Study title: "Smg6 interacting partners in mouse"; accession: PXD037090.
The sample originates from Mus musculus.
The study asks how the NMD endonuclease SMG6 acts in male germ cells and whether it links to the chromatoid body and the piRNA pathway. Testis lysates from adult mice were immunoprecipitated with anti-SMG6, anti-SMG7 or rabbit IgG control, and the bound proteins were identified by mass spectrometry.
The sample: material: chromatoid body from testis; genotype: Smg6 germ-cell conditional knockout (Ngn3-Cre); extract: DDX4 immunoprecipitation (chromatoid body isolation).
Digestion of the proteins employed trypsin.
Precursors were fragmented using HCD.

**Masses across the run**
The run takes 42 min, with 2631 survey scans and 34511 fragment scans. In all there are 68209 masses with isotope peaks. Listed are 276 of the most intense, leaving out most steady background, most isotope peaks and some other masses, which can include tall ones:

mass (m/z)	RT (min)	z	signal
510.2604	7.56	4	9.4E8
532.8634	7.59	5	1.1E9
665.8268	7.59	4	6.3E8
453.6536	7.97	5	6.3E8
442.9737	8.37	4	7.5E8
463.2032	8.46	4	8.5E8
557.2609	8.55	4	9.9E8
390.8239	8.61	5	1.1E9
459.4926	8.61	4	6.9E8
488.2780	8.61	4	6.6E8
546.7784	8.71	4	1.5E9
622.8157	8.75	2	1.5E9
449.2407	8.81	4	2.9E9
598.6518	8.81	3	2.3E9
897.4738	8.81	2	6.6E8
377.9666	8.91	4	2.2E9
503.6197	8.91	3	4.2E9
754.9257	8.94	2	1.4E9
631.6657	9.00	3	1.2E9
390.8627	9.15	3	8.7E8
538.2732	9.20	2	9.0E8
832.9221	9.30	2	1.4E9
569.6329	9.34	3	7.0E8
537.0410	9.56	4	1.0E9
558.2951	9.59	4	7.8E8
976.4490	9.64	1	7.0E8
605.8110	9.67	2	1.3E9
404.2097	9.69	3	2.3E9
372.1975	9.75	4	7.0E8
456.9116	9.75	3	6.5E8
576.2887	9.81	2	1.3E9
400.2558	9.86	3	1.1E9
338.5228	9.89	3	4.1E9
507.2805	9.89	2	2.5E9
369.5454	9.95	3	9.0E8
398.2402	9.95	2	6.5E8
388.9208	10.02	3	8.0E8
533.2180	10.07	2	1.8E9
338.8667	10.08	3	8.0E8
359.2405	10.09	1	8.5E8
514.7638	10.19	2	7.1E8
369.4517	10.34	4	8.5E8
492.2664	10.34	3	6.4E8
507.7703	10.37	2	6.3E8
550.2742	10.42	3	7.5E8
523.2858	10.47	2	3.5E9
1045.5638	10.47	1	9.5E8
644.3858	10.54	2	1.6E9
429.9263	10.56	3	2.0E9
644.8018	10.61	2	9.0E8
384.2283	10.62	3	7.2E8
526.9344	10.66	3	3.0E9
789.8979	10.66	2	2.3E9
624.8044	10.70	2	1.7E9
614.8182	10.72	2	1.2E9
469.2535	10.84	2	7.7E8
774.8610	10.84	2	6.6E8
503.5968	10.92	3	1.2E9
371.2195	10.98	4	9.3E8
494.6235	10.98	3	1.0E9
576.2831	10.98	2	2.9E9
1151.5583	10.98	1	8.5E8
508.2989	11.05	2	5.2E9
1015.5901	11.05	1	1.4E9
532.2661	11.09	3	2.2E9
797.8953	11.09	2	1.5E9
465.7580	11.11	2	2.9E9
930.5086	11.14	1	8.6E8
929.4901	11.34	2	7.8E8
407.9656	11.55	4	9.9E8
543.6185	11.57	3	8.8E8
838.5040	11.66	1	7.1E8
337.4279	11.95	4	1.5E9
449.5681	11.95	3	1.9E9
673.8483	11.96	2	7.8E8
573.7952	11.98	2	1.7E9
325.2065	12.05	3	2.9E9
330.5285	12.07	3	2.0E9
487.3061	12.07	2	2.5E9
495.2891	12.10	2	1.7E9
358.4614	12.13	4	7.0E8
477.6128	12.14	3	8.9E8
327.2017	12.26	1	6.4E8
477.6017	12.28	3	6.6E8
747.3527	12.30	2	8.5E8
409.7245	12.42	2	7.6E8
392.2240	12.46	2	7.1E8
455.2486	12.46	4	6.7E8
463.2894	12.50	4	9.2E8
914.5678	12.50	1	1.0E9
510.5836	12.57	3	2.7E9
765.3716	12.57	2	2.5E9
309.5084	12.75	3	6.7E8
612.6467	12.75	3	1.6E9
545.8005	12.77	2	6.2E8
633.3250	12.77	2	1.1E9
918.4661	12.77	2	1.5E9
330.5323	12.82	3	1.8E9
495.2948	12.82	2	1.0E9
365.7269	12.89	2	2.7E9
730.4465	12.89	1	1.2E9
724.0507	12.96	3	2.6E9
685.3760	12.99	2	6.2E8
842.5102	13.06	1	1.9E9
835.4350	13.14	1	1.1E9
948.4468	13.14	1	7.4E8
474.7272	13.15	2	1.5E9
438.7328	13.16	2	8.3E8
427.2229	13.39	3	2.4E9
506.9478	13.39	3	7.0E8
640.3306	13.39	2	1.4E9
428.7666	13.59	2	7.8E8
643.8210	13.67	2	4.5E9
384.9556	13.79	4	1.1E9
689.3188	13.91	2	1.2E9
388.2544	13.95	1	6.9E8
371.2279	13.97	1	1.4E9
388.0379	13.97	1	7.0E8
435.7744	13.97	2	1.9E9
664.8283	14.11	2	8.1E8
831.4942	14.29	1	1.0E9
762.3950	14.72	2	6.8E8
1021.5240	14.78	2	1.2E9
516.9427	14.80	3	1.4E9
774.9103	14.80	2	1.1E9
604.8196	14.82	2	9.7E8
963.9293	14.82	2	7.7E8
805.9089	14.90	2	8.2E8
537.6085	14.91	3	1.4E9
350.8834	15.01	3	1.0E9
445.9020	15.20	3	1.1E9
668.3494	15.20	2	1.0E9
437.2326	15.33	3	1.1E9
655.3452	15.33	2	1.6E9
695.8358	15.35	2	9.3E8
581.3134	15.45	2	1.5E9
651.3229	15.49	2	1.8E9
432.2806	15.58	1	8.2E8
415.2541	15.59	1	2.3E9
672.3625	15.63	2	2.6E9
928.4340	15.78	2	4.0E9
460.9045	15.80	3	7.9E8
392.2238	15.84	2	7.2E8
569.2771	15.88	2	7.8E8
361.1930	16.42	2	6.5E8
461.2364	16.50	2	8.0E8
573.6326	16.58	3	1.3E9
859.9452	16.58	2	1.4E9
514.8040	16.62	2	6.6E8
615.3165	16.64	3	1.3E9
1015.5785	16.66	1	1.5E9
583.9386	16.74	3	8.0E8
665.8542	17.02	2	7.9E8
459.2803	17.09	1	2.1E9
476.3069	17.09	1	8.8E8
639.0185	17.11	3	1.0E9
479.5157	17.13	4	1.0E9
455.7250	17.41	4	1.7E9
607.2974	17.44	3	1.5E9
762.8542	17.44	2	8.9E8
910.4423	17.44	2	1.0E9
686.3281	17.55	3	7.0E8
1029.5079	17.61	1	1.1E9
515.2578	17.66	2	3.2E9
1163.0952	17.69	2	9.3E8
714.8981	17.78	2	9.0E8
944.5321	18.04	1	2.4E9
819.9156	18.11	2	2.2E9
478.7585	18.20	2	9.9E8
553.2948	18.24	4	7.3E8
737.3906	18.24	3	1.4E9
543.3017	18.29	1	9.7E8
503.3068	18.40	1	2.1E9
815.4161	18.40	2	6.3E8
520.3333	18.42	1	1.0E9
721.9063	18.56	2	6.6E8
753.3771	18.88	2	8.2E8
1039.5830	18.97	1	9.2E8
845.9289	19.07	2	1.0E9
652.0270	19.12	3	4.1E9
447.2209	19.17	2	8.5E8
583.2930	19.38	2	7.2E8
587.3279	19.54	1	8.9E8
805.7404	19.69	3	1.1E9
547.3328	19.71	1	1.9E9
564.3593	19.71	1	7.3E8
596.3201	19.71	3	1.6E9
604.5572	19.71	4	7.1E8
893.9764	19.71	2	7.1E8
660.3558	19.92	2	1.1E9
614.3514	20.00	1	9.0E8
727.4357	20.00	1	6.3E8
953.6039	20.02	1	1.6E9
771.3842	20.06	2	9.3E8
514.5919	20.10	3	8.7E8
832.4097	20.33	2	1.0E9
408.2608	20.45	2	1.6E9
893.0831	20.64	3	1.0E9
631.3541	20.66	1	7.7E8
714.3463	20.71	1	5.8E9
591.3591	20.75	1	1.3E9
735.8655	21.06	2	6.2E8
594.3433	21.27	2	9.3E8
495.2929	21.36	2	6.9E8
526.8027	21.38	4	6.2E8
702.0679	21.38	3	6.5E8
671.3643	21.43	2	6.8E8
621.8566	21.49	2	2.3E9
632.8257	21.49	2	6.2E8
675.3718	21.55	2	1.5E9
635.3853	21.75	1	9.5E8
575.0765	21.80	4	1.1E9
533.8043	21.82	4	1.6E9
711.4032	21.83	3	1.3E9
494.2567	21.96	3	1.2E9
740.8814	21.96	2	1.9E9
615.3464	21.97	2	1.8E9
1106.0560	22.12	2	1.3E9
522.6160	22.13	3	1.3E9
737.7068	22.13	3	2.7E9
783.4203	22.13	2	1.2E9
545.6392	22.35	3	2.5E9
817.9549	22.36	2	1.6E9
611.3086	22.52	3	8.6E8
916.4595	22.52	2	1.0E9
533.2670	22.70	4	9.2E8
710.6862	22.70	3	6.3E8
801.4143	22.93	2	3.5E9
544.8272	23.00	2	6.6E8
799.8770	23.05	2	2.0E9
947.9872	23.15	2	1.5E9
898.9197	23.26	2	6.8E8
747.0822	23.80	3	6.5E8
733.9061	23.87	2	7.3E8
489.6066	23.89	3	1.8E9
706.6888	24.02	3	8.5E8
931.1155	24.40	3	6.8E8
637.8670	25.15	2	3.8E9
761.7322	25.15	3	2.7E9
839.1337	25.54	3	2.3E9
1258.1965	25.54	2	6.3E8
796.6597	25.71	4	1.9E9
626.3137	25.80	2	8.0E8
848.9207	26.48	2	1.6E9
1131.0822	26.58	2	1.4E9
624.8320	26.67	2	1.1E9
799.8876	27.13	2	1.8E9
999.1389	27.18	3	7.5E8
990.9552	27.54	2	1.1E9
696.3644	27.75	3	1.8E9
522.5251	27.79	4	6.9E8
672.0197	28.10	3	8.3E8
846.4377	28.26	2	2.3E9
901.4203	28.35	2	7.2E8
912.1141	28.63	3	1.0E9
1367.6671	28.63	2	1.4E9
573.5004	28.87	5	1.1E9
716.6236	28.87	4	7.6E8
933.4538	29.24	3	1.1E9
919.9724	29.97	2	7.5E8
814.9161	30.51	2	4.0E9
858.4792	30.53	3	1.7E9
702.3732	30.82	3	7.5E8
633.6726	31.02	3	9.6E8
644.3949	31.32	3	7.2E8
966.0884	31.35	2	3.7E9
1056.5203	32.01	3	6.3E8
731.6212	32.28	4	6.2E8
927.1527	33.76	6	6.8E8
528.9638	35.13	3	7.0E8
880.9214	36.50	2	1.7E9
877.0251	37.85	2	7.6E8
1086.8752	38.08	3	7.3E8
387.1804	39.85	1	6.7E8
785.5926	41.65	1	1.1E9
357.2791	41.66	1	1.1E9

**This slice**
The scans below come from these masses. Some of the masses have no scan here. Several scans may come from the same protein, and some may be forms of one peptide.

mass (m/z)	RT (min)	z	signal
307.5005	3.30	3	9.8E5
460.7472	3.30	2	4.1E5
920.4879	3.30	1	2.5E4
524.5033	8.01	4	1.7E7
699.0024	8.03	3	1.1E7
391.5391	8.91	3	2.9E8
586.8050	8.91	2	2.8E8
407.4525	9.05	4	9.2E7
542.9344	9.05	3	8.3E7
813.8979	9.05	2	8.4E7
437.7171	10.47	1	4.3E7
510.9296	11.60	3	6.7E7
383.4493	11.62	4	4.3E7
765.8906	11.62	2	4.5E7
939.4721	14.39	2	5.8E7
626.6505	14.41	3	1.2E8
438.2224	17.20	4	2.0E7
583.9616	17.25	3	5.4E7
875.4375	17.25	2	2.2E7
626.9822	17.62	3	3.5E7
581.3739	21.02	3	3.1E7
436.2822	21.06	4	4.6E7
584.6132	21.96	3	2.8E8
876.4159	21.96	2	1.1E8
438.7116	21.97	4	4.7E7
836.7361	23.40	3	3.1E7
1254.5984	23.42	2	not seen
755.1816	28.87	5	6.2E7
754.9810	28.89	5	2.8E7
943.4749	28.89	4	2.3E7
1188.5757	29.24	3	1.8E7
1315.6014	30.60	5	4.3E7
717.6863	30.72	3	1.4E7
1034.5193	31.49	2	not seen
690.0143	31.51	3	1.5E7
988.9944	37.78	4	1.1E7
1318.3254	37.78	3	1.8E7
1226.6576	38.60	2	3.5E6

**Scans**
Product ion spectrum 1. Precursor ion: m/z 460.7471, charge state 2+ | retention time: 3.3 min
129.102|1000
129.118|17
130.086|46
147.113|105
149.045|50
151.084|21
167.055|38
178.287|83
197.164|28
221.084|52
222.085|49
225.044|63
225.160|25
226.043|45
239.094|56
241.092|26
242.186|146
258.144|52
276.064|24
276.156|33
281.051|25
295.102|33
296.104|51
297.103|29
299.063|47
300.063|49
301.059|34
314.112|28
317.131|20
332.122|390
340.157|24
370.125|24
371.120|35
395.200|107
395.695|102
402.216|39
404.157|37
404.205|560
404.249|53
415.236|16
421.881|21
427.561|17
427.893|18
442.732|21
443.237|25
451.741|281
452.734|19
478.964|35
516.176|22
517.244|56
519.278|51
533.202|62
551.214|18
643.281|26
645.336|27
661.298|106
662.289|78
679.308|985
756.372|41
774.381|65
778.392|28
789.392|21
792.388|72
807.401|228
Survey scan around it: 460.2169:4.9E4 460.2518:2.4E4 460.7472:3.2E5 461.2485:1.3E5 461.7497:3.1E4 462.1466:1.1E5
Putative peptide: IKC(cam)DKEK, probability 99%
Peaks accounted for:
129.102: y(1)-H2O
130.086: y(1)-NH3
147.113: y(1)
225.160: b(2)-NH3
242.186: b(2)
258.144: y(2)-H2O
276.064: int C(cam)D
276.156: y(2)
340.157: y(5) 2+
395.200: y(6)-H2O 2+
395.695: y(6)-NH3 2+
402.216: b(3)
404.157: int KC(cam)D
404.205: y(6) 2+
404.249: y(3)
451.741: precursor-H2O 2+
517.244: b(4)
519.278: y(4)
533.202: int C(cam)DKE
645.336: b(5)
661.298: y(5)-H2O
679.308: y(5)
756.372: b(6)-H2O
774.381: b(6)
789.392: y(6)-H2O
807.401: y(6)

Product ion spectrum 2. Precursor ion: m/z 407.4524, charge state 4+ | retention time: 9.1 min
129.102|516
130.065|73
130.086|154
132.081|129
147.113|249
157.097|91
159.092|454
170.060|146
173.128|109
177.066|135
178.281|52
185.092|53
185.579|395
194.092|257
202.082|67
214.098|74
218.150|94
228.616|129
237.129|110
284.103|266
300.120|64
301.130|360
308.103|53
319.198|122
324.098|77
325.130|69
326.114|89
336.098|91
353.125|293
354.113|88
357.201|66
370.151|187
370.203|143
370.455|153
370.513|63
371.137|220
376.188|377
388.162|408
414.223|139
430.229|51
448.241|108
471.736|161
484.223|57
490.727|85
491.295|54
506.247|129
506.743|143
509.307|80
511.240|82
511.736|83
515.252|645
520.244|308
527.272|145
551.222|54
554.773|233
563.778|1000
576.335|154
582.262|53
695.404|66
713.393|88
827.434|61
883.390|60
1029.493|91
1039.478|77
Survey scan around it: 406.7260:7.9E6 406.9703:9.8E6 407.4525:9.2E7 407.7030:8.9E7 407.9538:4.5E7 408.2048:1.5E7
Putative peptide: WNSLPSDNHKETAK, probability 99%
Peaks accounted for:
129.102: y(1)-H2O
130.086: y(1)-NH3
147.113: y(1)
157.097: int PS-CO
159.092: immonium W
185.092: int PS
202.082: int NS
218.150: y(2)
284.103: b(2)-NH3
300.120: int PSD
301.130: b(2)
319.198: y(3)
357.201: y(6) 2+
370.151: b(3)-H2O
371.137: b(3)-NH3
376.188: y(10) 3+
388.162: b(3)
414.223: y(7) 2+
430.229: y(4)-H2O
448.241: y(4)
471.736: y(8) 2+
484.223: b(4)-NH3
506.247: y(9)-H2O 2+
506.743: y(9)-NH3 2+
515.252: y(9) 2+
551.222: int PSDNH
554.773: y(10)-H2O 2+
563.778: y(10) 2+
576.335: y(5)
713.393: y(6)
827.434: y(7)
1029.493: y(9)

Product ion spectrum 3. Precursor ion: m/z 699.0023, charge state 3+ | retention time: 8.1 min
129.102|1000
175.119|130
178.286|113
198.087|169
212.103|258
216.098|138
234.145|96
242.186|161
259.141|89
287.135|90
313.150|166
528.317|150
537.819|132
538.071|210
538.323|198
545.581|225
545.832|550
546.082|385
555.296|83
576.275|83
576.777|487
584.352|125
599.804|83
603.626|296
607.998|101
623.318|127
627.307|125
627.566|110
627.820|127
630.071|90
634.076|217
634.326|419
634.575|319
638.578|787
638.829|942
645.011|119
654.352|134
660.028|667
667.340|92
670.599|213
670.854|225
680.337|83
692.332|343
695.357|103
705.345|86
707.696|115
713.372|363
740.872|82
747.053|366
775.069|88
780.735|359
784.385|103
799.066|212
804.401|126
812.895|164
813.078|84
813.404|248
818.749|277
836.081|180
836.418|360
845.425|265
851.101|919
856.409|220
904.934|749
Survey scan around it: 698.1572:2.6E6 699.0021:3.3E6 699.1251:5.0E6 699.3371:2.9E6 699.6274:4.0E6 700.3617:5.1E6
Putative peptide: ASGAPSGSATAPAERGGDGVHSR, probability 90%
Peaks accounted for:
175.119: y(1)
198.087: b(3)-H2O
216.098: b(3)
259.141: a(4)
287.135: b(4)
555.296: y(5)
627.307: y(20) 3+
705.345: y(14) 2+
740.872: y(15) 2+
812.895: y(17) 2+
813.404: y(17) 2+ isotope
856.409: y(18) 2+
904.934: y(19) 2+

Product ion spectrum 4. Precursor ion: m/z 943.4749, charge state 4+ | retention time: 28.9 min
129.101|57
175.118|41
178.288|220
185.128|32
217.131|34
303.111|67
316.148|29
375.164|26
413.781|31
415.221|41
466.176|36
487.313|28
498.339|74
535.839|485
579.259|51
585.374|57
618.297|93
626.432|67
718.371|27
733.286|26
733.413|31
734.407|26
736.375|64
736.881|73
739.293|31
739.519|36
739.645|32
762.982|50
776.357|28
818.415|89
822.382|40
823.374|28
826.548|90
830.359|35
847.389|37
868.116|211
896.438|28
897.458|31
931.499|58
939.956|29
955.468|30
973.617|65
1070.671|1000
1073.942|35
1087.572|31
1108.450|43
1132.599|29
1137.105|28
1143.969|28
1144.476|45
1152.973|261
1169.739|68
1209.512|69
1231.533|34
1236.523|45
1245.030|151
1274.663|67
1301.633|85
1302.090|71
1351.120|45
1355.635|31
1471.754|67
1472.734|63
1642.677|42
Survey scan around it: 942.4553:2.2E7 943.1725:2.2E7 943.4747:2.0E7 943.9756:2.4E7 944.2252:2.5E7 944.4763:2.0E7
Putative peptide: AAC(cam)YLKDGNC(cam)TDC(cam)IKDC(cam)TSALALVPFSIKPLLR, probability 99%
Peaks accounted for:
175.118: y(1)
185.128: int AL
303.111: b(3)
413.781: y(7) 2+
466.176: b(4)
487.313: y(8) 2+
498.339: y(4)
535.839: y(9) 2+
579.259: b(5)
585.374: y(10) 2+
626.432: y(5)
739.519: y(6)
822.382: b(7)
826.548: y(7)
830.359: b(22) 3+
973.617: y(8)
1070.671: y(9)
1073.942: b(18) 2+
1108.450: b(19)-H2O 2+
1143.969: b(20)-H2O 2+
1144.476: b(20)-H2O 2+ isotope
1152.973: b(20) 2+
1169.739: y(10)
1209.512: b(21) 2+
1236.523: b(11)-H2O
1245.030: b(22) 2+
1351.120: b(24) 2+
1642.677: b(14)

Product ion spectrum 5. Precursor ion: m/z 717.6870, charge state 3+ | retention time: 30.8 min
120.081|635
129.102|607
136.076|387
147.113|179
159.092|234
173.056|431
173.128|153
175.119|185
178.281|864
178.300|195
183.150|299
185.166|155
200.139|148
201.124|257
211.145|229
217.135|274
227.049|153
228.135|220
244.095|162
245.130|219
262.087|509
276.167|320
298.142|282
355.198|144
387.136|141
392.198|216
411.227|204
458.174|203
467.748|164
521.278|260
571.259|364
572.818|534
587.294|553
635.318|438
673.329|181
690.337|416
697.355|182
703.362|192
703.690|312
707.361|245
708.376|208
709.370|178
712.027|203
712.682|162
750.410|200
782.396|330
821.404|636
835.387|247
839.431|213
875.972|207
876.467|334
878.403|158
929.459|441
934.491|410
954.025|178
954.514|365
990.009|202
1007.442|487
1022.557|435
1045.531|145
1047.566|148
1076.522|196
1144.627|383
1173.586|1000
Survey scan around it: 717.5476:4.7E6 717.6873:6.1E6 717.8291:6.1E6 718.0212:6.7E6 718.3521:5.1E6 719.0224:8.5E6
Putative peptide: (carb)-EATEKEFEPLLNWMKDK, probability 85%
Peaks accounted for:
120.081: immonium F
129.102: y(1)-H2O
147.113: y(1)
159.092: immonium W
173.056: b(1)
244.095: b(2)
467.748: y(7) 2+
521.278: y(4)
572.818: y(9) 2+
690.337: y(5)-NH3
707.361: y(5)
712.027: precursor-NH3 3+
821.404: y(6)
839.431: y(13) 2+
878.403: b(7)
934.491: y(7)
990.009: y(16) 2+
1007.442: b(8)
1047.566: y(8)
1144.627: y(9)

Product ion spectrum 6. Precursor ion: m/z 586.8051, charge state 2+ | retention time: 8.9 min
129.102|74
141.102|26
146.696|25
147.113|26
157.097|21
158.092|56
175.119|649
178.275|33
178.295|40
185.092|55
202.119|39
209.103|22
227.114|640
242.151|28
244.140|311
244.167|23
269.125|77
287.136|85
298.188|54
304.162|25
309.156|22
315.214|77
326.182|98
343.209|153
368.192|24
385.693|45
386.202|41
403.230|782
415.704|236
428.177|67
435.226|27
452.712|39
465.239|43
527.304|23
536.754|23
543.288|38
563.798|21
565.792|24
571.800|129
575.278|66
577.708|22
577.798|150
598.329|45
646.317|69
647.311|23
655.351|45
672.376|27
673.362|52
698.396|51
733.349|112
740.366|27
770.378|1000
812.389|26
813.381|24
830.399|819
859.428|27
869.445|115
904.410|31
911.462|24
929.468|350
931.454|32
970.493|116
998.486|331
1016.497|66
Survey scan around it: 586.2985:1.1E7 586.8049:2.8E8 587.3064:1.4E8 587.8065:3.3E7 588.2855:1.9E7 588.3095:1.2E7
Putative peptide: SRVPSAGDVER, probability 99%
Peaks accounted for:
157.097: int PS-CO
158.092: y(1)-NH3
175.119: y(1)
185.092: int PS
227.114: b(2)-NH3
244.140: b(2)
287.136: y(2)-NH3
304.162: y(2)
315.214: a(3)
326.182: b(3)-NH3
343.209: b(3)
385.693: b(8) 2+
386.202: y(3)-NH3
403.230: y(3)
415.704: y(8) 2+
428.177: int PSAGD
435.226: b(9) 2+
465.239: y(9) 2+
543.288: y(10) 2+
575.278: y(5)
577.798: precursor-H2O 2+
598.329: b(6)
646.317: y(6)
655.351: b(7)
733.349: y(7)
770.378: b(8)
812.389: y(8)-H2O
813.381: y(8)-NH3
830.399: y(8)
869.445: b(9)
911.462: y(9)-H2O
929.468: y(9)
970.493: a(10)
998.486: b(10)

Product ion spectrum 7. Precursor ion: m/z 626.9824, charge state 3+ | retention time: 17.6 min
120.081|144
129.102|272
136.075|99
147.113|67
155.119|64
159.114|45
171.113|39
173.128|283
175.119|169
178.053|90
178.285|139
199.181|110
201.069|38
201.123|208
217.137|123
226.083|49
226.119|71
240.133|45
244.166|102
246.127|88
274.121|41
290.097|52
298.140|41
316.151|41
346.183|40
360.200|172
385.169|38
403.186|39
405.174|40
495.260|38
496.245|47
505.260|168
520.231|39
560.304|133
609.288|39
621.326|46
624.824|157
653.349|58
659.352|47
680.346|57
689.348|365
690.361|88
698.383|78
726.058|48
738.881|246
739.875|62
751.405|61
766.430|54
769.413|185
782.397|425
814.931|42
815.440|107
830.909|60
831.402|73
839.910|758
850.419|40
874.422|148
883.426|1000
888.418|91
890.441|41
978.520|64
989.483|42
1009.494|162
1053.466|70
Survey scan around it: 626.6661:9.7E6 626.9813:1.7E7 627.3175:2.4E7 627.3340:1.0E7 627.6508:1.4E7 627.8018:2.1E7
Putative peptide: LSDSVEELRAAGNQSFR, probability 99%
Peaks accounted for:
120.081: immonium F
173.128: a(2)
175.119: y(1)
201.123: b(2)
290.097: int SDS
298.140: b(3)-H2O
316.151: b(3)
385.169: b(4)-H2O
403.186: b(4)
560.304: y(10) 2+
624.824: y(11) 2+
680.346: y(12)-H2O 2+
689.348: y(12) 2+
738.881: y(13) 2+
782.397: y(14) 2+
830.909: y(15)-H2O 2+
831.402: y(15)-NH3 2+
839.910: y(15) 2+
850.419: y(8)
874.422: y(16)-H2O 2+
883.426: y(16) 2+
989.483: y(9)-NH3

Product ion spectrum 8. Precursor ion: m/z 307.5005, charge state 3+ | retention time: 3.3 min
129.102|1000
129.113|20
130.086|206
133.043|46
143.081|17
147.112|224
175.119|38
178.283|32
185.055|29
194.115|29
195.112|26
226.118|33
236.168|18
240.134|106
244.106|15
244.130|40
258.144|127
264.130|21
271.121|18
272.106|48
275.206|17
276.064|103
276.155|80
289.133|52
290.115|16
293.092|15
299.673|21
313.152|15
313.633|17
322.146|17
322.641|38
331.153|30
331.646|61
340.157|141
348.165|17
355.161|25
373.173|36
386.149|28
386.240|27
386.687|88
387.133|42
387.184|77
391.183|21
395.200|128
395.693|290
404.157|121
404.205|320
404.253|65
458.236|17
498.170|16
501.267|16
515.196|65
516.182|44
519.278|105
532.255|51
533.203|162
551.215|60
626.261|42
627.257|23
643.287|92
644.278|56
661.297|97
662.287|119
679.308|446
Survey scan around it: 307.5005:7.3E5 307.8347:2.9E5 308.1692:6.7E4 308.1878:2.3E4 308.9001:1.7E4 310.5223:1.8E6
The same neutral mass as scan 1, at another charge and at about the same time. Recurring here: scan 1's y(1), y(2), y(3), y(4), y(5), y(5) 2+ and y(6) 2+.
Putative peptide: IKC(cam)DKEK, probability 99%
Peaks accounted for:
129.102: y(1)-H2O
130.086: y(1)-NH3
133.043: immonium C(cam)
147.112: y(1)
194.115: y(3)-NH3 2+
244.130: int DK
258.144: y(2)-H2O
276.064: int C(cam)D
276.155: y(2)
289.133: int KC(cam)
331.153: y(5)-H2O 2+
331.646: y(5)-NH3 2+
340.157: y(5) 2+
355.161: int DKE-H2O
373.173: int DKE
386.240: y(3)-H2O
395.200: y(6)-H2O 2+
395.693: y(6)-NH3 2+
404.157: int KC(cam)D
404.205: y(6) 2+
404.253: y(3)
501.267: y(4)-H2O
519.278: y(4)
532.255: int KC(cam)DK
533.203: int C(cam)DKE
661.297: y(5)-H2O
662.287: y(5)-NH3
679.308: y(5)

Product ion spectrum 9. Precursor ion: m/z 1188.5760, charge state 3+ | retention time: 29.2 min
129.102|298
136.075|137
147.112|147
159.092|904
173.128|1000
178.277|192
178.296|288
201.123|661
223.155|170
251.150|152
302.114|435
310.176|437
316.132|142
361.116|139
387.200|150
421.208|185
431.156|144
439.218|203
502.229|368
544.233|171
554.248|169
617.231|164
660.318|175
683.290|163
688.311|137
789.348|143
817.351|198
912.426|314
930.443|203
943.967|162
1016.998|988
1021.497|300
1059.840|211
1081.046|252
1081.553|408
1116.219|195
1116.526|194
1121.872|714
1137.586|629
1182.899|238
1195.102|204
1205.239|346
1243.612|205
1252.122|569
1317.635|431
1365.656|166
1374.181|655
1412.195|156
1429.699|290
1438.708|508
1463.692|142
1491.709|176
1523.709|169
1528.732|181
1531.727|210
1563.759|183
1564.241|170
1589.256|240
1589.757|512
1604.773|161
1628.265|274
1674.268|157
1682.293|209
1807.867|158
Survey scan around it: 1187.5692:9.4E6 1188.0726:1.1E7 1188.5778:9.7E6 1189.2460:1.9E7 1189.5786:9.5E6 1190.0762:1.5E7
Putative peptide: TVWDWELMNDIKPIWQRPSKEVEEDEYK, probability 99%
Peaks accounted for:
129.102: y(1)-H2O
136.075: immonium Y
147.112: y(1)
159.092: immonium W
173.128: a(2)
201.123: b(2)
302.114: int WD
310.176: y(2)
361.116: int MND
387.200: b(3)
421.208: y(3)-H2O
431.156: int DWE
439.218: y(3)
502.229: b(4)
554.248: y(4)
617.231: int WDWE
683.290: y(5)
688.311: b(5)
817.351: b(6)
912.426: b(7)-H2O
930.443: b(7)
1016.998: y(16) 2+
1059.840: y(25) 3+
1081.046: y(17) 2+
1081.553: y(17) 2+ isotope
1121.872: y(26) 3+
1137.586: y(18) 2+
1182.899: precursor-NH3 3+
1195.102: y(19) 2+
1243.612: y(20)-NH3 2+
1252.122: y(20) 2+
1317.635: y(21) 2+
1365.656: y(22)-NH3 2+
1374.181: y(22) 2+
1429.699: y(23)-H2O 2+
1438.708: y(23) 2+
1491.709: y(12)-NH3
1531.727: b(12)
1589.256: y(25) 2+
1589.757: y(25) 2+ isotope
1682.293: y(26) 2+

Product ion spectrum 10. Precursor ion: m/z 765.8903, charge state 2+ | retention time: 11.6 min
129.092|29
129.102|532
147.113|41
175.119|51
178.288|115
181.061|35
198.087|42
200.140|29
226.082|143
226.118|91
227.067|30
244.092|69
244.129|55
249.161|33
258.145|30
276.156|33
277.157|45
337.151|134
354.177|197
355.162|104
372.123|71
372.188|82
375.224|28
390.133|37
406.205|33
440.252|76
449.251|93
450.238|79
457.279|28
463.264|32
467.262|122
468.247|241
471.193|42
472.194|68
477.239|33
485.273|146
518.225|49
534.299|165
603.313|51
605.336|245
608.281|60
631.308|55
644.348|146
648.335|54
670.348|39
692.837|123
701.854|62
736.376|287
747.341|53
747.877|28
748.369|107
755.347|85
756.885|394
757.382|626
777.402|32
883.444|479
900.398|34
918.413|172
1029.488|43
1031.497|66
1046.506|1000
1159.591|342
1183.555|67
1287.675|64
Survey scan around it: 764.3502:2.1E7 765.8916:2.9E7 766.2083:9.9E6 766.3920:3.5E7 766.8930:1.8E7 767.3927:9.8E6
Putative peptide: QDKIYFMAGSSRK, probability 99%
Peaks accounted for:
129.102: y(1)-H2O
147.113: y(1)
226.082: b(2)-H2O
227.067: b(2)-NH3
244.092: b(2)
244.129: int DK
249.161: int IY-CO
277.157: int IY
354.177: b(3)-H2O
355.162: b(3)-NH3
372.188: b(3)
457.279: a(4)
467.262: b(4)-H2O
468.247: b(4)-NH3
485.273: b(4)
534.299: y(5)
605.336: y(6)
631.308: b(5)-NH3
644.348: y(11) 2+
648.335: b(5)
692.837: b(12) 2+
701.854: y(12) 2+
736.376: y(7)
756.885: precursor-H2O 2+
757.382: precursor-NH3 2+
883.444: y(8)
1029.488: y(9)-NH3
1046.506: y(9)
1159.591: y(10)
1287.675: y(11)

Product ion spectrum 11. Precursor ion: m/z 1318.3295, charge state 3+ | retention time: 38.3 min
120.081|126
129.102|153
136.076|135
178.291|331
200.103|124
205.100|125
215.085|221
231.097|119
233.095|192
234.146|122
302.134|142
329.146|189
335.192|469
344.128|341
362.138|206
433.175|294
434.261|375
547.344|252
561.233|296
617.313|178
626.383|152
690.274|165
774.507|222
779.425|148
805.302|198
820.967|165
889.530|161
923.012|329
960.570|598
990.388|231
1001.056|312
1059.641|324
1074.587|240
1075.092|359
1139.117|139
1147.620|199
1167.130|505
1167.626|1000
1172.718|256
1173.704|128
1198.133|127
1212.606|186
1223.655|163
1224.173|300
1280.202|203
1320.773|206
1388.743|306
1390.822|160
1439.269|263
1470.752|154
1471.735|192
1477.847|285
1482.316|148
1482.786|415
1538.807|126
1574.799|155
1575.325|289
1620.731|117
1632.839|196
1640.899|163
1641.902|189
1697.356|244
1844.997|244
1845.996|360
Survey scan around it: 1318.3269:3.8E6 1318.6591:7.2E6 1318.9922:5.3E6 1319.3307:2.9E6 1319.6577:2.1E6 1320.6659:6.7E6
Putative peptide: MTEAQEDGQSTSELIGQFGVGFYSAFLVADKVIVTSK, probability 99%
Peaks accounted for:
120.081: immonium F
129.102: y(1)-H2O
136.076: immonium Y
200.103: int AQ
205.100: a(2)
215.085: b(2)-H2O
231.097: int TE
233.095: b(2)
234.146: y(2)
302.134: int TEA
329.146: int EAQ
335.192: y(3)
344.128: b(3)-H2O
362.138: b(3)
433.175: b(4)
434.261: y(4)
547.344: y(5)
561.233: b(5)
690.274: b(6)
774.507: y(7)
805.302: b(7)
820.967: y(15) 2+
889.530: y(8)
923.012: y(17) 2+
960.570: y(9)
990.388: b(9)
1001.056: y(19) 2+
1059.641: y(10)
1074.587: y(20) 2+
1075.092: y(20) 2+ isotope
1167.130: y(22) 2+
1167.626: y(22) 2+ isotope
1172.718: y(11)
1280.202: y(24) 2+
1390.822: y(13)
1477.847: y(14)
1844.997: y(17)
1845.996: y(17) isotope

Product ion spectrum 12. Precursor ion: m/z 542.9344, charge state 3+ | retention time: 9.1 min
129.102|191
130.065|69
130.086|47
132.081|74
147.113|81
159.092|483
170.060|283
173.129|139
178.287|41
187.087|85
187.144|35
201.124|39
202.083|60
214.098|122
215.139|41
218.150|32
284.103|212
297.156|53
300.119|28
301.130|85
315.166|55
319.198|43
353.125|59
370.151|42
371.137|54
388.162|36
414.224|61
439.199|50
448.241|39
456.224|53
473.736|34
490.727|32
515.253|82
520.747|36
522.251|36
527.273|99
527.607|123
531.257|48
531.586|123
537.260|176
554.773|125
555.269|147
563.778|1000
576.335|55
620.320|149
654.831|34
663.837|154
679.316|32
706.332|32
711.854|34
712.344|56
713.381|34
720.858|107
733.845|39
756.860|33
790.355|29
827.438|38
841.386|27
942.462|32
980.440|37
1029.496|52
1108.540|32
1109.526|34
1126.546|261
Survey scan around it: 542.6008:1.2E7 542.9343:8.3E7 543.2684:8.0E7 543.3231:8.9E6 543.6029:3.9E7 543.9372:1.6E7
Same neutral mass as scan 2, in a different charge state and at about the same time. The peaks in common include that scan's y(3), y(4), y(5), y(7), y(7) 2+, y(9), y(9) 2+ and y(10) 2+.
Putative peptide: WNSLPSDNHKETAK, probability 99%
Peaks accounted for:
129.102: y(1)-H2O
130.086: y(1)-NH3
147.113: y(1)
159.092: immonium W
201.124: y(2)-NH3
202.083: int NS
218.150: y(2)
284.103: b(2)-NH3
297.156: int NSL-H2O
300.119: int PSD
301.130: b(2)
315.166: int NSL
319.198: y(3)
370.151: b(3)-H2O
371.137: b(3)-NH3
388.162: b(3)
414.224: y(7) 2+
448.241: y(4)
515.253: y(9) 2+
537.260: precursor-NH3 3+
554.773: y(10)-H2O 2+
555.269: y(10)-NH3 2+
563.778: y(10) 2+
576.335: y(5)
620.320: y(11) 2+
654.831: y(12)-H2O 2+
663.837: y(12) 2+
679.316: int PSDNHK
711.854: y(13)-H2O 2+
712.344: y(13)-NH3 2+
720.858: y(13) 2+
827.438: y(7)
942.462: y(8)
1029.496: y(9)
1108.540: y(10)-H2O
1109.526: y(10)-NH3
1126.546: y(10)

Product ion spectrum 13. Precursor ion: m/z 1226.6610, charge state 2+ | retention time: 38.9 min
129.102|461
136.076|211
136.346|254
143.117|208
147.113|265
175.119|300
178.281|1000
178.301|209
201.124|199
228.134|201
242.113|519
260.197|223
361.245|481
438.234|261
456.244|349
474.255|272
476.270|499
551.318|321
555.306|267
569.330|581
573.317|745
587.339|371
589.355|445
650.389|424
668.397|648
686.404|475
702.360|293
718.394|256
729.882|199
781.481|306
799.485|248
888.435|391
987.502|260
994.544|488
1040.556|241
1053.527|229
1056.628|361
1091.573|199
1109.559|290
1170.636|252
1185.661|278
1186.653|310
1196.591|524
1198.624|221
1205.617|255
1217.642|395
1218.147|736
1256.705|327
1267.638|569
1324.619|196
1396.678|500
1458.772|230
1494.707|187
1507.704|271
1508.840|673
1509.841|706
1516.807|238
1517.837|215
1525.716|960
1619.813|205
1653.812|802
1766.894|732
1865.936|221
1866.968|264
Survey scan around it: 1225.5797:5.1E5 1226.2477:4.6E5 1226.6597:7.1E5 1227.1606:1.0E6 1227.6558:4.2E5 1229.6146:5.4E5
Putative peptide: GTTITLVLKEEASDYLELDTIK, probability 99%
Peaks accounted for:
129.102: y(1)-H2O
136.076: immonium Y
147.113: y(1)
242.113: b(3)-H2O
260.197: y(2)
361.245: y(3)
456.244: b(5)-H2O
474.255: b(5)
476.270: y(4)
569.330: b(6)-H2O
587.339: b(6)
589.355: y(5)
668.397: b(7)-H2O
686.404: b(7)
718.394: y(6)
729.882: b(14) 2+
781.481: b(8)-H2O
799.485: b(8)
994.544: y(8)
1040.556: y(18) 2+
1056.628: b(10)
1091.573: y(9)-H2O
1109.559: y(9)
1185.661: b(11)
1196.591: y(10)
1217.642: precursor-H2O 2+
1218.147: precursor-NH3 2+
1256.705: b(12)
1267.638: y(11)
1396.678: y(12)
1458.772: b(14)
1507.704: y(13)-H2O
1525.716: y(13)
1653.812: y(14)
1766.894: y(15)

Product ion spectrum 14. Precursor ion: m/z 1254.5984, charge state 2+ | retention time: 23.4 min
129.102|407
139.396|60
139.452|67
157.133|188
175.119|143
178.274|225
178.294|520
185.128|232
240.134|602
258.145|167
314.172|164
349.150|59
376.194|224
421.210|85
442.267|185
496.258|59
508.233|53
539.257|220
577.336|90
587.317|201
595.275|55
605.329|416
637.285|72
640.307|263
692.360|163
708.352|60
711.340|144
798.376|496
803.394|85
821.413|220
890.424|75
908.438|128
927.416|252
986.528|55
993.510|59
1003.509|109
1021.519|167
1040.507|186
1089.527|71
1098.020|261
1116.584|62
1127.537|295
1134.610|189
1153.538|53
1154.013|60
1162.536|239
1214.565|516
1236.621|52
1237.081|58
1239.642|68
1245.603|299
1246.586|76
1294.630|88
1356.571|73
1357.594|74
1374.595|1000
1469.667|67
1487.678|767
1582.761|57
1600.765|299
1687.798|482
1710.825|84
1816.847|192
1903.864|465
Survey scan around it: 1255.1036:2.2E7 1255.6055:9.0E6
Putative peptide: AIEKYSESLLC(cam)SSLESATYSNR, probability 99%
Peaks accounted for:
157.133: a(2)
175.119: y(1)
185.128: b(2)
240.134: int EK-H2O
258.145: int EK
314.172: b(3)
376.194: y(3)
421.210: int EKY
442.267: b(4)
539.257: y(4)
577.336: a(5)
587.317: b(5)-H2O
605.329: b(5)
640.307: y(5)
692.360: b(6)
711.340: y(6)
798.376: y(7)
803.394: b(7)-H2O
821.413: b(7)
890.424: b(8)-H2O
908.438: b(8)
927.416: y(8)
1003.509: b(9)-H2O
1021.519: b(9)
1040.507: y(9)
1098.020: y(19) 2+
1116.584: b(10)-H2O
1127.537: y(10)
1134.610: b(10)
1153.538: y(20)-H2O 2+
1154.013: y(20)-NH3 2+
1162.536: y(20) 2+
1214.565: y(11)
1245.603: precursor-H2O 2+
1294.630: b(11)
1356.571: y(12)-H2O
1374.595: y(12)
1469.667: y(13)-H2O
1487.678: y(13)
1582.761: y(14)-H2O
1600.765: y(14)
1687.798: y(15)
1710.825: b(15)
1816.847: y(16)
1903.864: y(17)

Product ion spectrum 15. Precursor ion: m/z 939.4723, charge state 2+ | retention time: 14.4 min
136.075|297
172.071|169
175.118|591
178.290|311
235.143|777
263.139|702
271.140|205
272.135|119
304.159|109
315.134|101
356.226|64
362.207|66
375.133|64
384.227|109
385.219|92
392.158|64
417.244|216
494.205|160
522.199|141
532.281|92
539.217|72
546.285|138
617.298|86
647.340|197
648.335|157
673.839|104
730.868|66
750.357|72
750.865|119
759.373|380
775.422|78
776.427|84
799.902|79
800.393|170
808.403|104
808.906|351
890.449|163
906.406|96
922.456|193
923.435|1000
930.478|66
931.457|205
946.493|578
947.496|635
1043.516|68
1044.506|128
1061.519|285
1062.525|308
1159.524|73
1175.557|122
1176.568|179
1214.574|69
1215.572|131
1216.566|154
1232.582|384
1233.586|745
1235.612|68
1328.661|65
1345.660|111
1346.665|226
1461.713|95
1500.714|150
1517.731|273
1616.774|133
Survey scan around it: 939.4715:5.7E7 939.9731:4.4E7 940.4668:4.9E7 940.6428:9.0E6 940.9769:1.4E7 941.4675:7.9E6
Putative peptide: VYVGNLGNN(deam)GNKTELER, probability 95%
Peaks accounted for:
136.075: immonium Y
172.071: int GN
175.118: y(1)
235.143: a(2)
263.139: b(2)
271.140: int VGN
304.159: y(2)
362.207: b(3)
417.244: y(3)
546.285: y(4)
647.340: y(5)
750.357: y(14)-NH3 2+
750.865: y(14)-NH3 2+ isotope
775.422: y(6)
799.902: y(15)-NH3 2+
800.393: b(8)-NH3
808.403: y(15) 2+
930.478: precursor-H2O 2+
946.493: y(8)
947.496: y(8) isotope
1043.516: y(9)-H2O
1044.506: y(9)-NH3
1061.519: y(9)
1062.525: y(9) isotope
1175.557: y(10)
1214.574: b(12)-NH3
1215.572: y(11)-NH3
1216.566: y(11)-NH3 isotope
1232.582: y(11)
1328.661: y(12)-NH3
1345.660: y(12)
1461.713: b(14)

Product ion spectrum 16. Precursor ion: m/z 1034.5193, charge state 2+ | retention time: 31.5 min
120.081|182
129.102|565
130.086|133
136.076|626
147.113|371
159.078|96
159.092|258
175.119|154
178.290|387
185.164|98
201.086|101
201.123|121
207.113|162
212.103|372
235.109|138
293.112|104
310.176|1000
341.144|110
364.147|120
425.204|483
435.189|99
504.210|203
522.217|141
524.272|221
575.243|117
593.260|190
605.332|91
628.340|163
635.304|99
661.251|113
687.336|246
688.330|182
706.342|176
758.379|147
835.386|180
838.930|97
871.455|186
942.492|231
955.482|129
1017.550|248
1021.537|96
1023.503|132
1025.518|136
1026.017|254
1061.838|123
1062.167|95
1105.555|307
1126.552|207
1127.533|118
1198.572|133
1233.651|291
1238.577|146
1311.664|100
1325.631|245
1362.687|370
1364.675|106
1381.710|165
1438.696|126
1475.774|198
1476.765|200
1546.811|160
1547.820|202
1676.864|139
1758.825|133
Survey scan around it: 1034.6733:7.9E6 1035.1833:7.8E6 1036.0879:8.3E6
Putative peptide: ASAYEALEKYALAYVDYK, probability 99%
Peaks accounted for:
129.102: y(1)-H2O
130.086: y(1)-NH3
136.076: immonium Y
147.113: y(1)
159.078: b(2)
201.086: int EA
207.113: int AY-CO
212.103: b(3)-H2O
235.109: int AY
293.112: int YE
310.176: y(2)
425.204: y(3)
435.189: int AYEA
504.210: b(5)-H2O
522.217: b(5)
524.272: y(4)
575.243: b(6)-H2O
593.260: b(6)
687.336: y(5)
688.330: b(7)-H2O
706.342: b(7)
758.379: y(6)
835.386: b(8)
871.455: y(7)
942.492: y(8)
955.482: y(16) 2+
1025.518: precursor-H2O 2+
1026.017: precursor-NH3 2+
1105.555: y(9)
1126.552: b(10)
1233.651: y(10)
1362.687: y(11)
1364.675: b(13)-NH3
1381.710: b(13)
1475.774: y(12)
1546.811: y(13)
1547.820: y(13) isotope

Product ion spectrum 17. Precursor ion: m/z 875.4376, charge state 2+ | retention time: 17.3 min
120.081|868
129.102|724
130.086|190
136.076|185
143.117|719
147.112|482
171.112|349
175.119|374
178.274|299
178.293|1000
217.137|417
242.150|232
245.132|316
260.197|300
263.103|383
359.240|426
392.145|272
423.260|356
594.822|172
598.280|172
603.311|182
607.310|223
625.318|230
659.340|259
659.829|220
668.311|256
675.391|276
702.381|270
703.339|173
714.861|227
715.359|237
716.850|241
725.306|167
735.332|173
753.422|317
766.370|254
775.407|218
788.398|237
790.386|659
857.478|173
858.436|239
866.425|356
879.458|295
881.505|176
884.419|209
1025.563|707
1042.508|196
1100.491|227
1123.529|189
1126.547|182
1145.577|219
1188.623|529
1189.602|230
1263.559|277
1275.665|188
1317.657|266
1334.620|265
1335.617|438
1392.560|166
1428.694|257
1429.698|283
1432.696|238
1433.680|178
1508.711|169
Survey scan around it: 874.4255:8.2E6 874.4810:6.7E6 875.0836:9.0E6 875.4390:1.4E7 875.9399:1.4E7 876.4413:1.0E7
Putative peptide: GLFDEYGSKKSDYIK, probability 99%
Peaks accounted for:
120.081: immonium F
129.102: y(1)-H2O
130.086: y(1)-NH3
136.076: immonium Y
143.117: a(2)
147.112: y(1)
171.112: b(2)
260.197: y(2)
263.103: int FD
392.145: int FDE
423.260: y(3)
594.822: y(10) 2+
598.280: b(11)-NH3 2+
607.310: y(5)-H2O
625.318: y(5)
659.340: y(11) 2+
716.850: y(12) 2+
725.306: b(6)
753.422: y(6)
790.386: y(13) 2+
866.425: precursor-H2O 2+
881.505: y(7)
1025.563: y(9)
1188.623: y(10)
1317.657: y(11)
1432.696: y(12)

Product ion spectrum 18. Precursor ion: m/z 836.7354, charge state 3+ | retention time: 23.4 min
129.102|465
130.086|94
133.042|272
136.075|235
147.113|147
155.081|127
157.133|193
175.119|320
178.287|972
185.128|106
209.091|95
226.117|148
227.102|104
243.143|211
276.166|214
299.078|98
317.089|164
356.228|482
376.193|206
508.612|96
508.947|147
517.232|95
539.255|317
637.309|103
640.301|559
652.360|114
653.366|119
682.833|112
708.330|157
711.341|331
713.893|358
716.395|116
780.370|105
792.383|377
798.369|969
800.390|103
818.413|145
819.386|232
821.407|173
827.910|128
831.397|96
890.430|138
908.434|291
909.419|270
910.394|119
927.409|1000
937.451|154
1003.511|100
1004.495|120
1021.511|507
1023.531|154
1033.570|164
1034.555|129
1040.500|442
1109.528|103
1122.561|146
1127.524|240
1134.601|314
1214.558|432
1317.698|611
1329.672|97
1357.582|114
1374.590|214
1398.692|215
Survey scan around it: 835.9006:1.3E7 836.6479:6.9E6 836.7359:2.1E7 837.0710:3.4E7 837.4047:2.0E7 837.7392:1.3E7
Same neutral mass as scan 14, in a different charge state and at about the same time. Recurring here: that scan's y(5), y(6), y(7), y(8), y(9), y(10), y(11) and y(12).
Putative peptide: AIEKYSESLLC(cam)SSLESATYSNR, probability 99%
Peaks accounted for:
133.042: immonium C(cam)
136.075: immonium Y
157.133: a(2)
175.119: y(1)
185.128: b(2)
376.193: y(3)
539.255: y(4)
640.301: y(5)
711.341: y(6)
780.370: y(7)-H2O
798.369: y(7)
821.407: b(7)
890.430: b(8)-H2O
908.434: b(8)
910.394: y(8)-NH3
927.409: y(8)
1003.511: b(9)-H2O
1004.495: b(9)-NH3
1021.511: b(9)
1040.500: y(9)
1109.528: y(10)-H2O
1127.524: y(10)
1134.601: b(10)
1214.558: y(11)
1357.582: y(12)-NH3
1374.590: y(12)

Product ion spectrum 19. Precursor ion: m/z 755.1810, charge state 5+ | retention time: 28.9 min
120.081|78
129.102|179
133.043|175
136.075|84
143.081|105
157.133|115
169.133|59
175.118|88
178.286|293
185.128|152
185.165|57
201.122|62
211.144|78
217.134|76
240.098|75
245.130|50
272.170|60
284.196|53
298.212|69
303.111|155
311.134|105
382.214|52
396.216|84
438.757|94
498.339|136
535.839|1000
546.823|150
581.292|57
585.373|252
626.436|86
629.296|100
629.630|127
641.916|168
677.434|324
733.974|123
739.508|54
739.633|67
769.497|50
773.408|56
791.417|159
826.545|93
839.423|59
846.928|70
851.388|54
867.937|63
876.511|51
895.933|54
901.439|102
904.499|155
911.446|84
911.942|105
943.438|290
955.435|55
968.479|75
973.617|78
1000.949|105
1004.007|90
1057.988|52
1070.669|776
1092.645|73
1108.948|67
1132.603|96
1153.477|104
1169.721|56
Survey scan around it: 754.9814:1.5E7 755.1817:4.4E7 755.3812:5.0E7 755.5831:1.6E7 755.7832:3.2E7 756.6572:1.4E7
Putative peptide: AAC(cam)YLKDGNC(cam)TDC(cam)IKDC(cam)TSALALVPFSIKPLLR as its M+1 isotope, probability 90%
Peaks accounted for:
120.081: immonium F
133.043: immonium C(cam)
136.075: immonium Y
143.081: b(2)
157.133: int AL-CO
175.118: y(1)
185.128: int AL
201.122: int SI
211.144: int PL
217.134: int PF-CO
245.130: int PF
284.196: int ALV
298.212: int LAL
303.111: b(3)
498.339: y(4)
535.839: y(9) 2+
585.373: y(10) 2+
626.436: y(5)
641.916: y(11) 2+
677.434: y(12) 2+
733.974: y(13) 2+
769.497: y(14) 2+
826.545: y(7)
973.617: y(8)
1070.669: y(9)
1108.948: b(19)-NH3 2+
1153.477: b(10)

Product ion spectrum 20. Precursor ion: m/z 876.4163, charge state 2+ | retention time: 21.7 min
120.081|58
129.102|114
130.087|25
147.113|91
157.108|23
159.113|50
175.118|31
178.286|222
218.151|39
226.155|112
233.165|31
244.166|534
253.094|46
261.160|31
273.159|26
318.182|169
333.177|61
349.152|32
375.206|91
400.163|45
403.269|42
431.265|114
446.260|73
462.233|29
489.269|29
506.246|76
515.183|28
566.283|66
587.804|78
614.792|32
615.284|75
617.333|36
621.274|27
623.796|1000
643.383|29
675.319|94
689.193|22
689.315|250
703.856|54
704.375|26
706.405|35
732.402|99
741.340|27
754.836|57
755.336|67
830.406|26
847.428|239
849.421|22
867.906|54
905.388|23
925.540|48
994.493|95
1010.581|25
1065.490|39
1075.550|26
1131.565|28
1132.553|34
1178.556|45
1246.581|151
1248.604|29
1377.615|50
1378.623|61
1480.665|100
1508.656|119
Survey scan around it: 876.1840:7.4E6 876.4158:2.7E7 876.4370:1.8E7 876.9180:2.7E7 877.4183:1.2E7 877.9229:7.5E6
Putative peptide: RVFITDDFHDMMPK, probability 99%
Peaks accounted for:
120.081: immonium F
129.102: y(1)-H2O
130.087: y(1)-NH3
147.113: y(1)
226.155: y(2)-H2O
233.165: int FI-CO
244.166: y(2)
253.094: int HD
261.160: int FI
375.206: y(3)
400.163: int DFH
506.246: y(4)
566.283: b(9) 2+
614.792: b(10)-H2O 2+
615.284: b(10)-NH3 2+
621.274: y(5)
623.796: b(10) 2+
689.315: b(11) 2+
732.402: b(6)
754.836: b(12) 2+
755.336: b(12) 2+ isotope
830.406: b(7)-NH3
847.428: b(7)
867.906: precursor-NH3 2+
994.493: b(8)
1131.565: b(9)
1246.581: b(10)
1377.615: b(11)
1378.623: b(11) isotope
1480.665: a(12)
1508.656: b(12)

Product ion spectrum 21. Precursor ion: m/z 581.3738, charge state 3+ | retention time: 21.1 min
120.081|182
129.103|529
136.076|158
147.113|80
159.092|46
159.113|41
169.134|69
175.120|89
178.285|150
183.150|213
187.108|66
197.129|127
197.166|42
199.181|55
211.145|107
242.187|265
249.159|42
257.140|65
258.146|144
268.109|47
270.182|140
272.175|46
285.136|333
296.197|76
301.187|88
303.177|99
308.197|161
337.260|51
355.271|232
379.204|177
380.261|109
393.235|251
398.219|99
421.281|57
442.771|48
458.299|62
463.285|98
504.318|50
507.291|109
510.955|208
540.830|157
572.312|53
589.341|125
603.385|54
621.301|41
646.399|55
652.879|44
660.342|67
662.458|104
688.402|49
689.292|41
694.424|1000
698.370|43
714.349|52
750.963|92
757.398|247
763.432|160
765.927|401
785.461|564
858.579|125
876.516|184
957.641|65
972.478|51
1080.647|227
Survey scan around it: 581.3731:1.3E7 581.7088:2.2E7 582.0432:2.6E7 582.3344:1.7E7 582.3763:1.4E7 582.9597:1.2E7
Putative peptide: LKLPPIPVVPVSAQKR, probability 99%
Peaks accounted for:
159.113: int VS-CO
169.134: b(3)-H2O 2+
175.120: y(1)
183.150: int LP-CO
187.108: int VS
197.129: int PV
211.145: int LP
242.187: b(2)
258.146: int VSA
296.197: int PVV
308.197: int LPP
337.260: b(3)-H2O
355.271: b(3)
380.261: b(7) 2+
393.235: y(7) 2+
421.281: b(8)-NH3 2+
442.771: y(8) 2+
463.285: y(13) 3+
504.318: int PPIPV
540.830: y(10) 2+
572.312: y(5)-NH3
589.341: y(5)
603.385: int PPIPVV
662.458: b(6)
688.402: y(6)
694.424: y(13) 2+
750.963: y(14) 2+
785.461: y(7)
858.579: b(8)
957.641: b(9)
1080.647: y(10)

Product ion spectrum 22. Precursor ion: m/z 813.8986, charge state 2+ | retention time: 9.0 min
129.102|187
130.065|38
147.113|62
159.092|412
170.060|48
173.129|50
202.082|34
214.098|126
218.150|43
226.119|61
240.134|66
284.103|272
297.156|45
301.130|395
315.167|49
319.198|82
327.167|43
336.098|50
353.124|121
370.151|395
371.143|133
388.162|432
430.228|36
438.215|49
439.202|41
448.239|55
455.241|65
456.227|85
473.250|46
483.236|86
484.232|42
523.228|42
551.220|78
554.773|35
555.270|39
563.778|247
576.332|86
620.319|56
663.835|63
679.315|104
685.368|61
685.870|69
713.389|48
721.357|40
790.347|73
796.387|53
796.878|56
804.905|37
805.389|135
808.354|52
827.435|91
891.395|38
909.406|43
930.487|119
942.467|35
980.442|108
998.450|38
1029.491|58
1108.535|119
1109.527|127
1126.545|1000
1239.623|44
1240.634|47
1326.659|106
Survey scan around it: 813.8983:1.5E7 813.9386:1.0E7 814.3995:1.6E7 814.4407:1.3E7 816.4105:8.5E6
Same neutral mass as scan 12, in a different charge state and at about the same time. Shared peaks include scan 12's y(5), y(7), y(8), y(9), y(10), y(10) 2+, y(11) 2+ and y(12) 2+.
Putative peptide: WNSLPSDNHKETAK, probability 99%
Peaks accounted for:
129.102: y(1)-H2O
147.113: y(1)
159.092: immonium W
202.082: int NS
218.150: y(2)
284.103: b(2)-NH3
297.156: int NSL-H2O
301.130: b(2)
315.167: int NSL
319.198: y(3)
370.151: b(3)-H2O
388.162: b(3)
430.228: y(4)-H2O
448.239: y(4)
483.236: b(4)-H2O
551.220: int PSDNH
554.773: y(10)-H2O 2+
555.270: y(10)-NH3 2+
563.778: y(10) 2+
576.332: y(5)
620.319: y(11) 2+
663.835: y(12) 2+
679.315: int PSDNHK
713.389: y(6)
805.389: precursor-NH3 2+
827.435: y(7)
942.467: y(8)
1029.491: y(9)
1108.535: y(10)-H2O
1109.527: y(10)-NH3
1126.545: y(10)
1239.623: y(11)
1240.634: y(11) isotope
1326.659: y(12)

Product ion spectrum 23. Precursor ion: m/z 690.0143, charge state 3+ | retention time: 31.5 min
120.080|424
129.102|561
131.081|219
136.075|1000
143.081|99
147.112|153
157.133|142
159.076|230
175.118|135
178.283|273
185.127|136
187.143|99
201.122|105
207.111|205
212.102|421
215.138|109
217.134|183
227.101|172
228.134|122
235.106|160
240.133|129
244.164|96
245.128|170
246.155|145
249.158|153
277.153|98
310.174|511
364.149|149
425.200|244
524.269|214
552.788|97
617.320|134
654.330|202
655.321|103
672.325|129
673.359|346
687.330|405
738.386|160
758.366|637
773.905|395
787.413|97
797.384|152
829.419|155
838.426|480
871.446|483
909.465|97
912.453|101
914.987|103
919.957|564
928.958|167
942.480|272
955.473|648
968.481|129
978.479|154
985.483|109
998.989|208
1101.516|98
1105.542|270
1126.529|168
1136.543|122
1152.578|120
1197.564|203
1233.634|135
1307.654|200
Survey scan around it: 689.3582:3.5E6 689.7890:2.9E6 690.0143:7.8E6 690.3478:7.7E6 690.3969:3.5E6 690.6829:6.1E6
Same neutral mass as scan 16, in a different charge state and at about the same time. The peaks in common include scan 16's y(4), y(5), y(6), y(7), y(8), y(9), y(10) and y(16) 2+.
Putative peptide: ASAYEALEKYALAYVDYK, probability 99%
Peaks accounted for:
129.102: y(1)-H2O
131.081: a(2)
136.075: immonium Y
147.112: y(1)
157.133: int AL-CO
159.076: b(2)
185.127: int AL
207.111: int AY-CO
212.102: b(3)-H2O
235.106: int AY
310.174: y(2)
364.149: int AYE
425.200: y(3)
524.269: y(4)
617.320: y(10) 2+
687.330: y(5)
738.386: y(12) 2+
758.366: y(6)
773.905: y(13) 2+
829.419: y(14)-H2O 2+
838.426: y(14) 2+
871.446: y(7)
919.957: y(15) 2+
942.480: y(8)
955.473: y(16) 2+
998.989: y(17) 2+
1105.542: y(9)
1126.529: b(10)
1197.564: b(11)
1233.634: y(10)

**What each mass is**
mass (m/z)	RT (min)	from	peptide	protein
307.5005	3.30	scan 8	IKC(cam)DKEK	Hsp90b1
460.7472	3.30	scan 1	IKC(cam)DKEK	Hsp90b1
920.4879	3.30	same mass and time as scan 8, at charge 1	IKC(cam)DKEK	Hsp90b1
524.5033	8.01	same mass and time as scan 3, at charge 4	ASGAPSGSATAPAERGGDGVHSR	Nelfb (or a close relative)
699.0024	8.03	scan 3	ASGAPSGSATAPAERGGDGVHSR	Nelfb (or a close relative)
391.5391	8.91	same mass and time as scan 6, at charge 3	SRVPSAGDVER	Tomm34
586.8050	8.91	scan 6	SRVPSAGDVER	Tomm34
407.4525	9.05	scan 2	WNSLPSDNHKETAK	Tomm34
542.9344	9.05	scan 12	WNSLPSDNHKETAK	Tomm34
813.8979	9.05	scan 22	WNSLPSDNHKETAK	Tomm34
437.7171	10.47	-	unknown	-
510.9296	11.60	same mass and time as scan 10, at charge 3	QDKIYFMAGSSRK	Hsp90b1
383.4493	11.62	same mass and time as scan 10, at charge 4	QDKIYFMAGSSRK	Hsp90b1
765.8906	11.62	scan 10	QDKIYFMAGSSRK	Hsp90b1
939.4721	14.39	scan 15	VYVGNLGNN(deam)GNKTELER	Srsf3
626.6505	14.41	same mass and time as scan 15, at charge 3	VYVGNLGNN(deam)GNKTELER	Srsf3
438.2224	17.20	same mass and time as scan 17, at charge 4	GLFDEYGSKKSDYIK	Hsp90b1
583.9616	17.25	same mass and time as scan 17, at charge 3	GLFDEYGSKKSDYIK	Hsp90b1
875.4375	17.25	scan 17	GLFDEYGSKKSDYIK	Hsp90b1
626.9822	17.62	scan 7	LSDSVEELRAAGNQSFR	a variant or close relative of Tomm34
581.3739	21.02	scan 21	LKLPPIPVVPVSAQKR	Tomm34
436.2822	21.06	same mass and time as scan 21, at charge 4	LKLPPIPVVPVSAQKR	Tomm34
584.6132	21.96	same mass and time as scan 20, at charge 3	RVFITDDFHDMMPK	Hsp90b1
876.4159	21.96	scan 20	RVFITDDFHDMMPK	Hsp90b1
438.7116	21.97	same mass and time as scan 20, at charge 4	RVFITDDFHDMMPK	Hsp90b1
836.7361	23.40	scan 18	AIEKYSESLLC(cam)SSLESATYSNR	Tomm34
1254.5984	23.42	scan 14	AIEKYSESLLC(cam)SSLESATYSNR	Tomm34
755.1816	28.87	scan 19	AAC(cam)YLKDGNC(cam)TDC(cam)IKDC(cam)TSALALVPFSIKPLLR as its M+1 isotope	Tomm34
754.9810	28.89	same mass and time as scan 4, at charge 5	AAC(cam)YLKDGNC(cam)TDC(cam)IKDC(cam)TSALALVPFSIKPLLR	Tomm34
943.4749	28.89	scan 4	AAC(cam)YLKDGNC(cam)TDC(cam)IKDC(cam)TSALALVPFSIKPLLR	Tomm34
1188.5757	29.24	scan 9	TVWDWELMNDIKPIWQRPSKEVEEDEYK	Hsp90b1
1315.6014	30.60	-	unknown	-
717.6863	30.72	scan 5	(carb)-EATEKEFEPLLNWMKDK	Hsp90b1
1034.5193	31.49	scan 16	ASAYEALEKYALAYVDYK	Tomm34
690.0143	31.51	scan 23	ASAYEALEKYALAYVDYK	Tomm34
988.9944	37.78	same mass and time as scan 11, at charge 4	MTEAQEDGQSTSELIGQFGVGFYSAFLVADKVIVTSK	Hsp90b1
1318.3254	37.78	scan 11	MTEAQEDGQSTSELIGQFGVGFYSAFLVADKVIVTSK	Hsp90b1
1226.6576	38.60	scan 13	GTTITLVLKEEASDYLELDTIK	Hsp90b1

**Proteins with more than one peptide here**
- Scans 1, 5, 8, 9, 10, 11, 13, 17 and 20: 8 peptides of Endoplasmin (Hsp90b1, P08113). These scans cover residues 136-142, 178-214, 244-265, 329-356, 396-410, 415-428, 535-547 and 609-625 of its 802 residues.
- Scans 2, 4, 6, 7, 12, 14, 16, 18, 19, 21, 22 and 23: 7 peptides of Mitochondrial import receptor subunit TOM34 (Tomm34, Q9CYG7) or of its close relatives.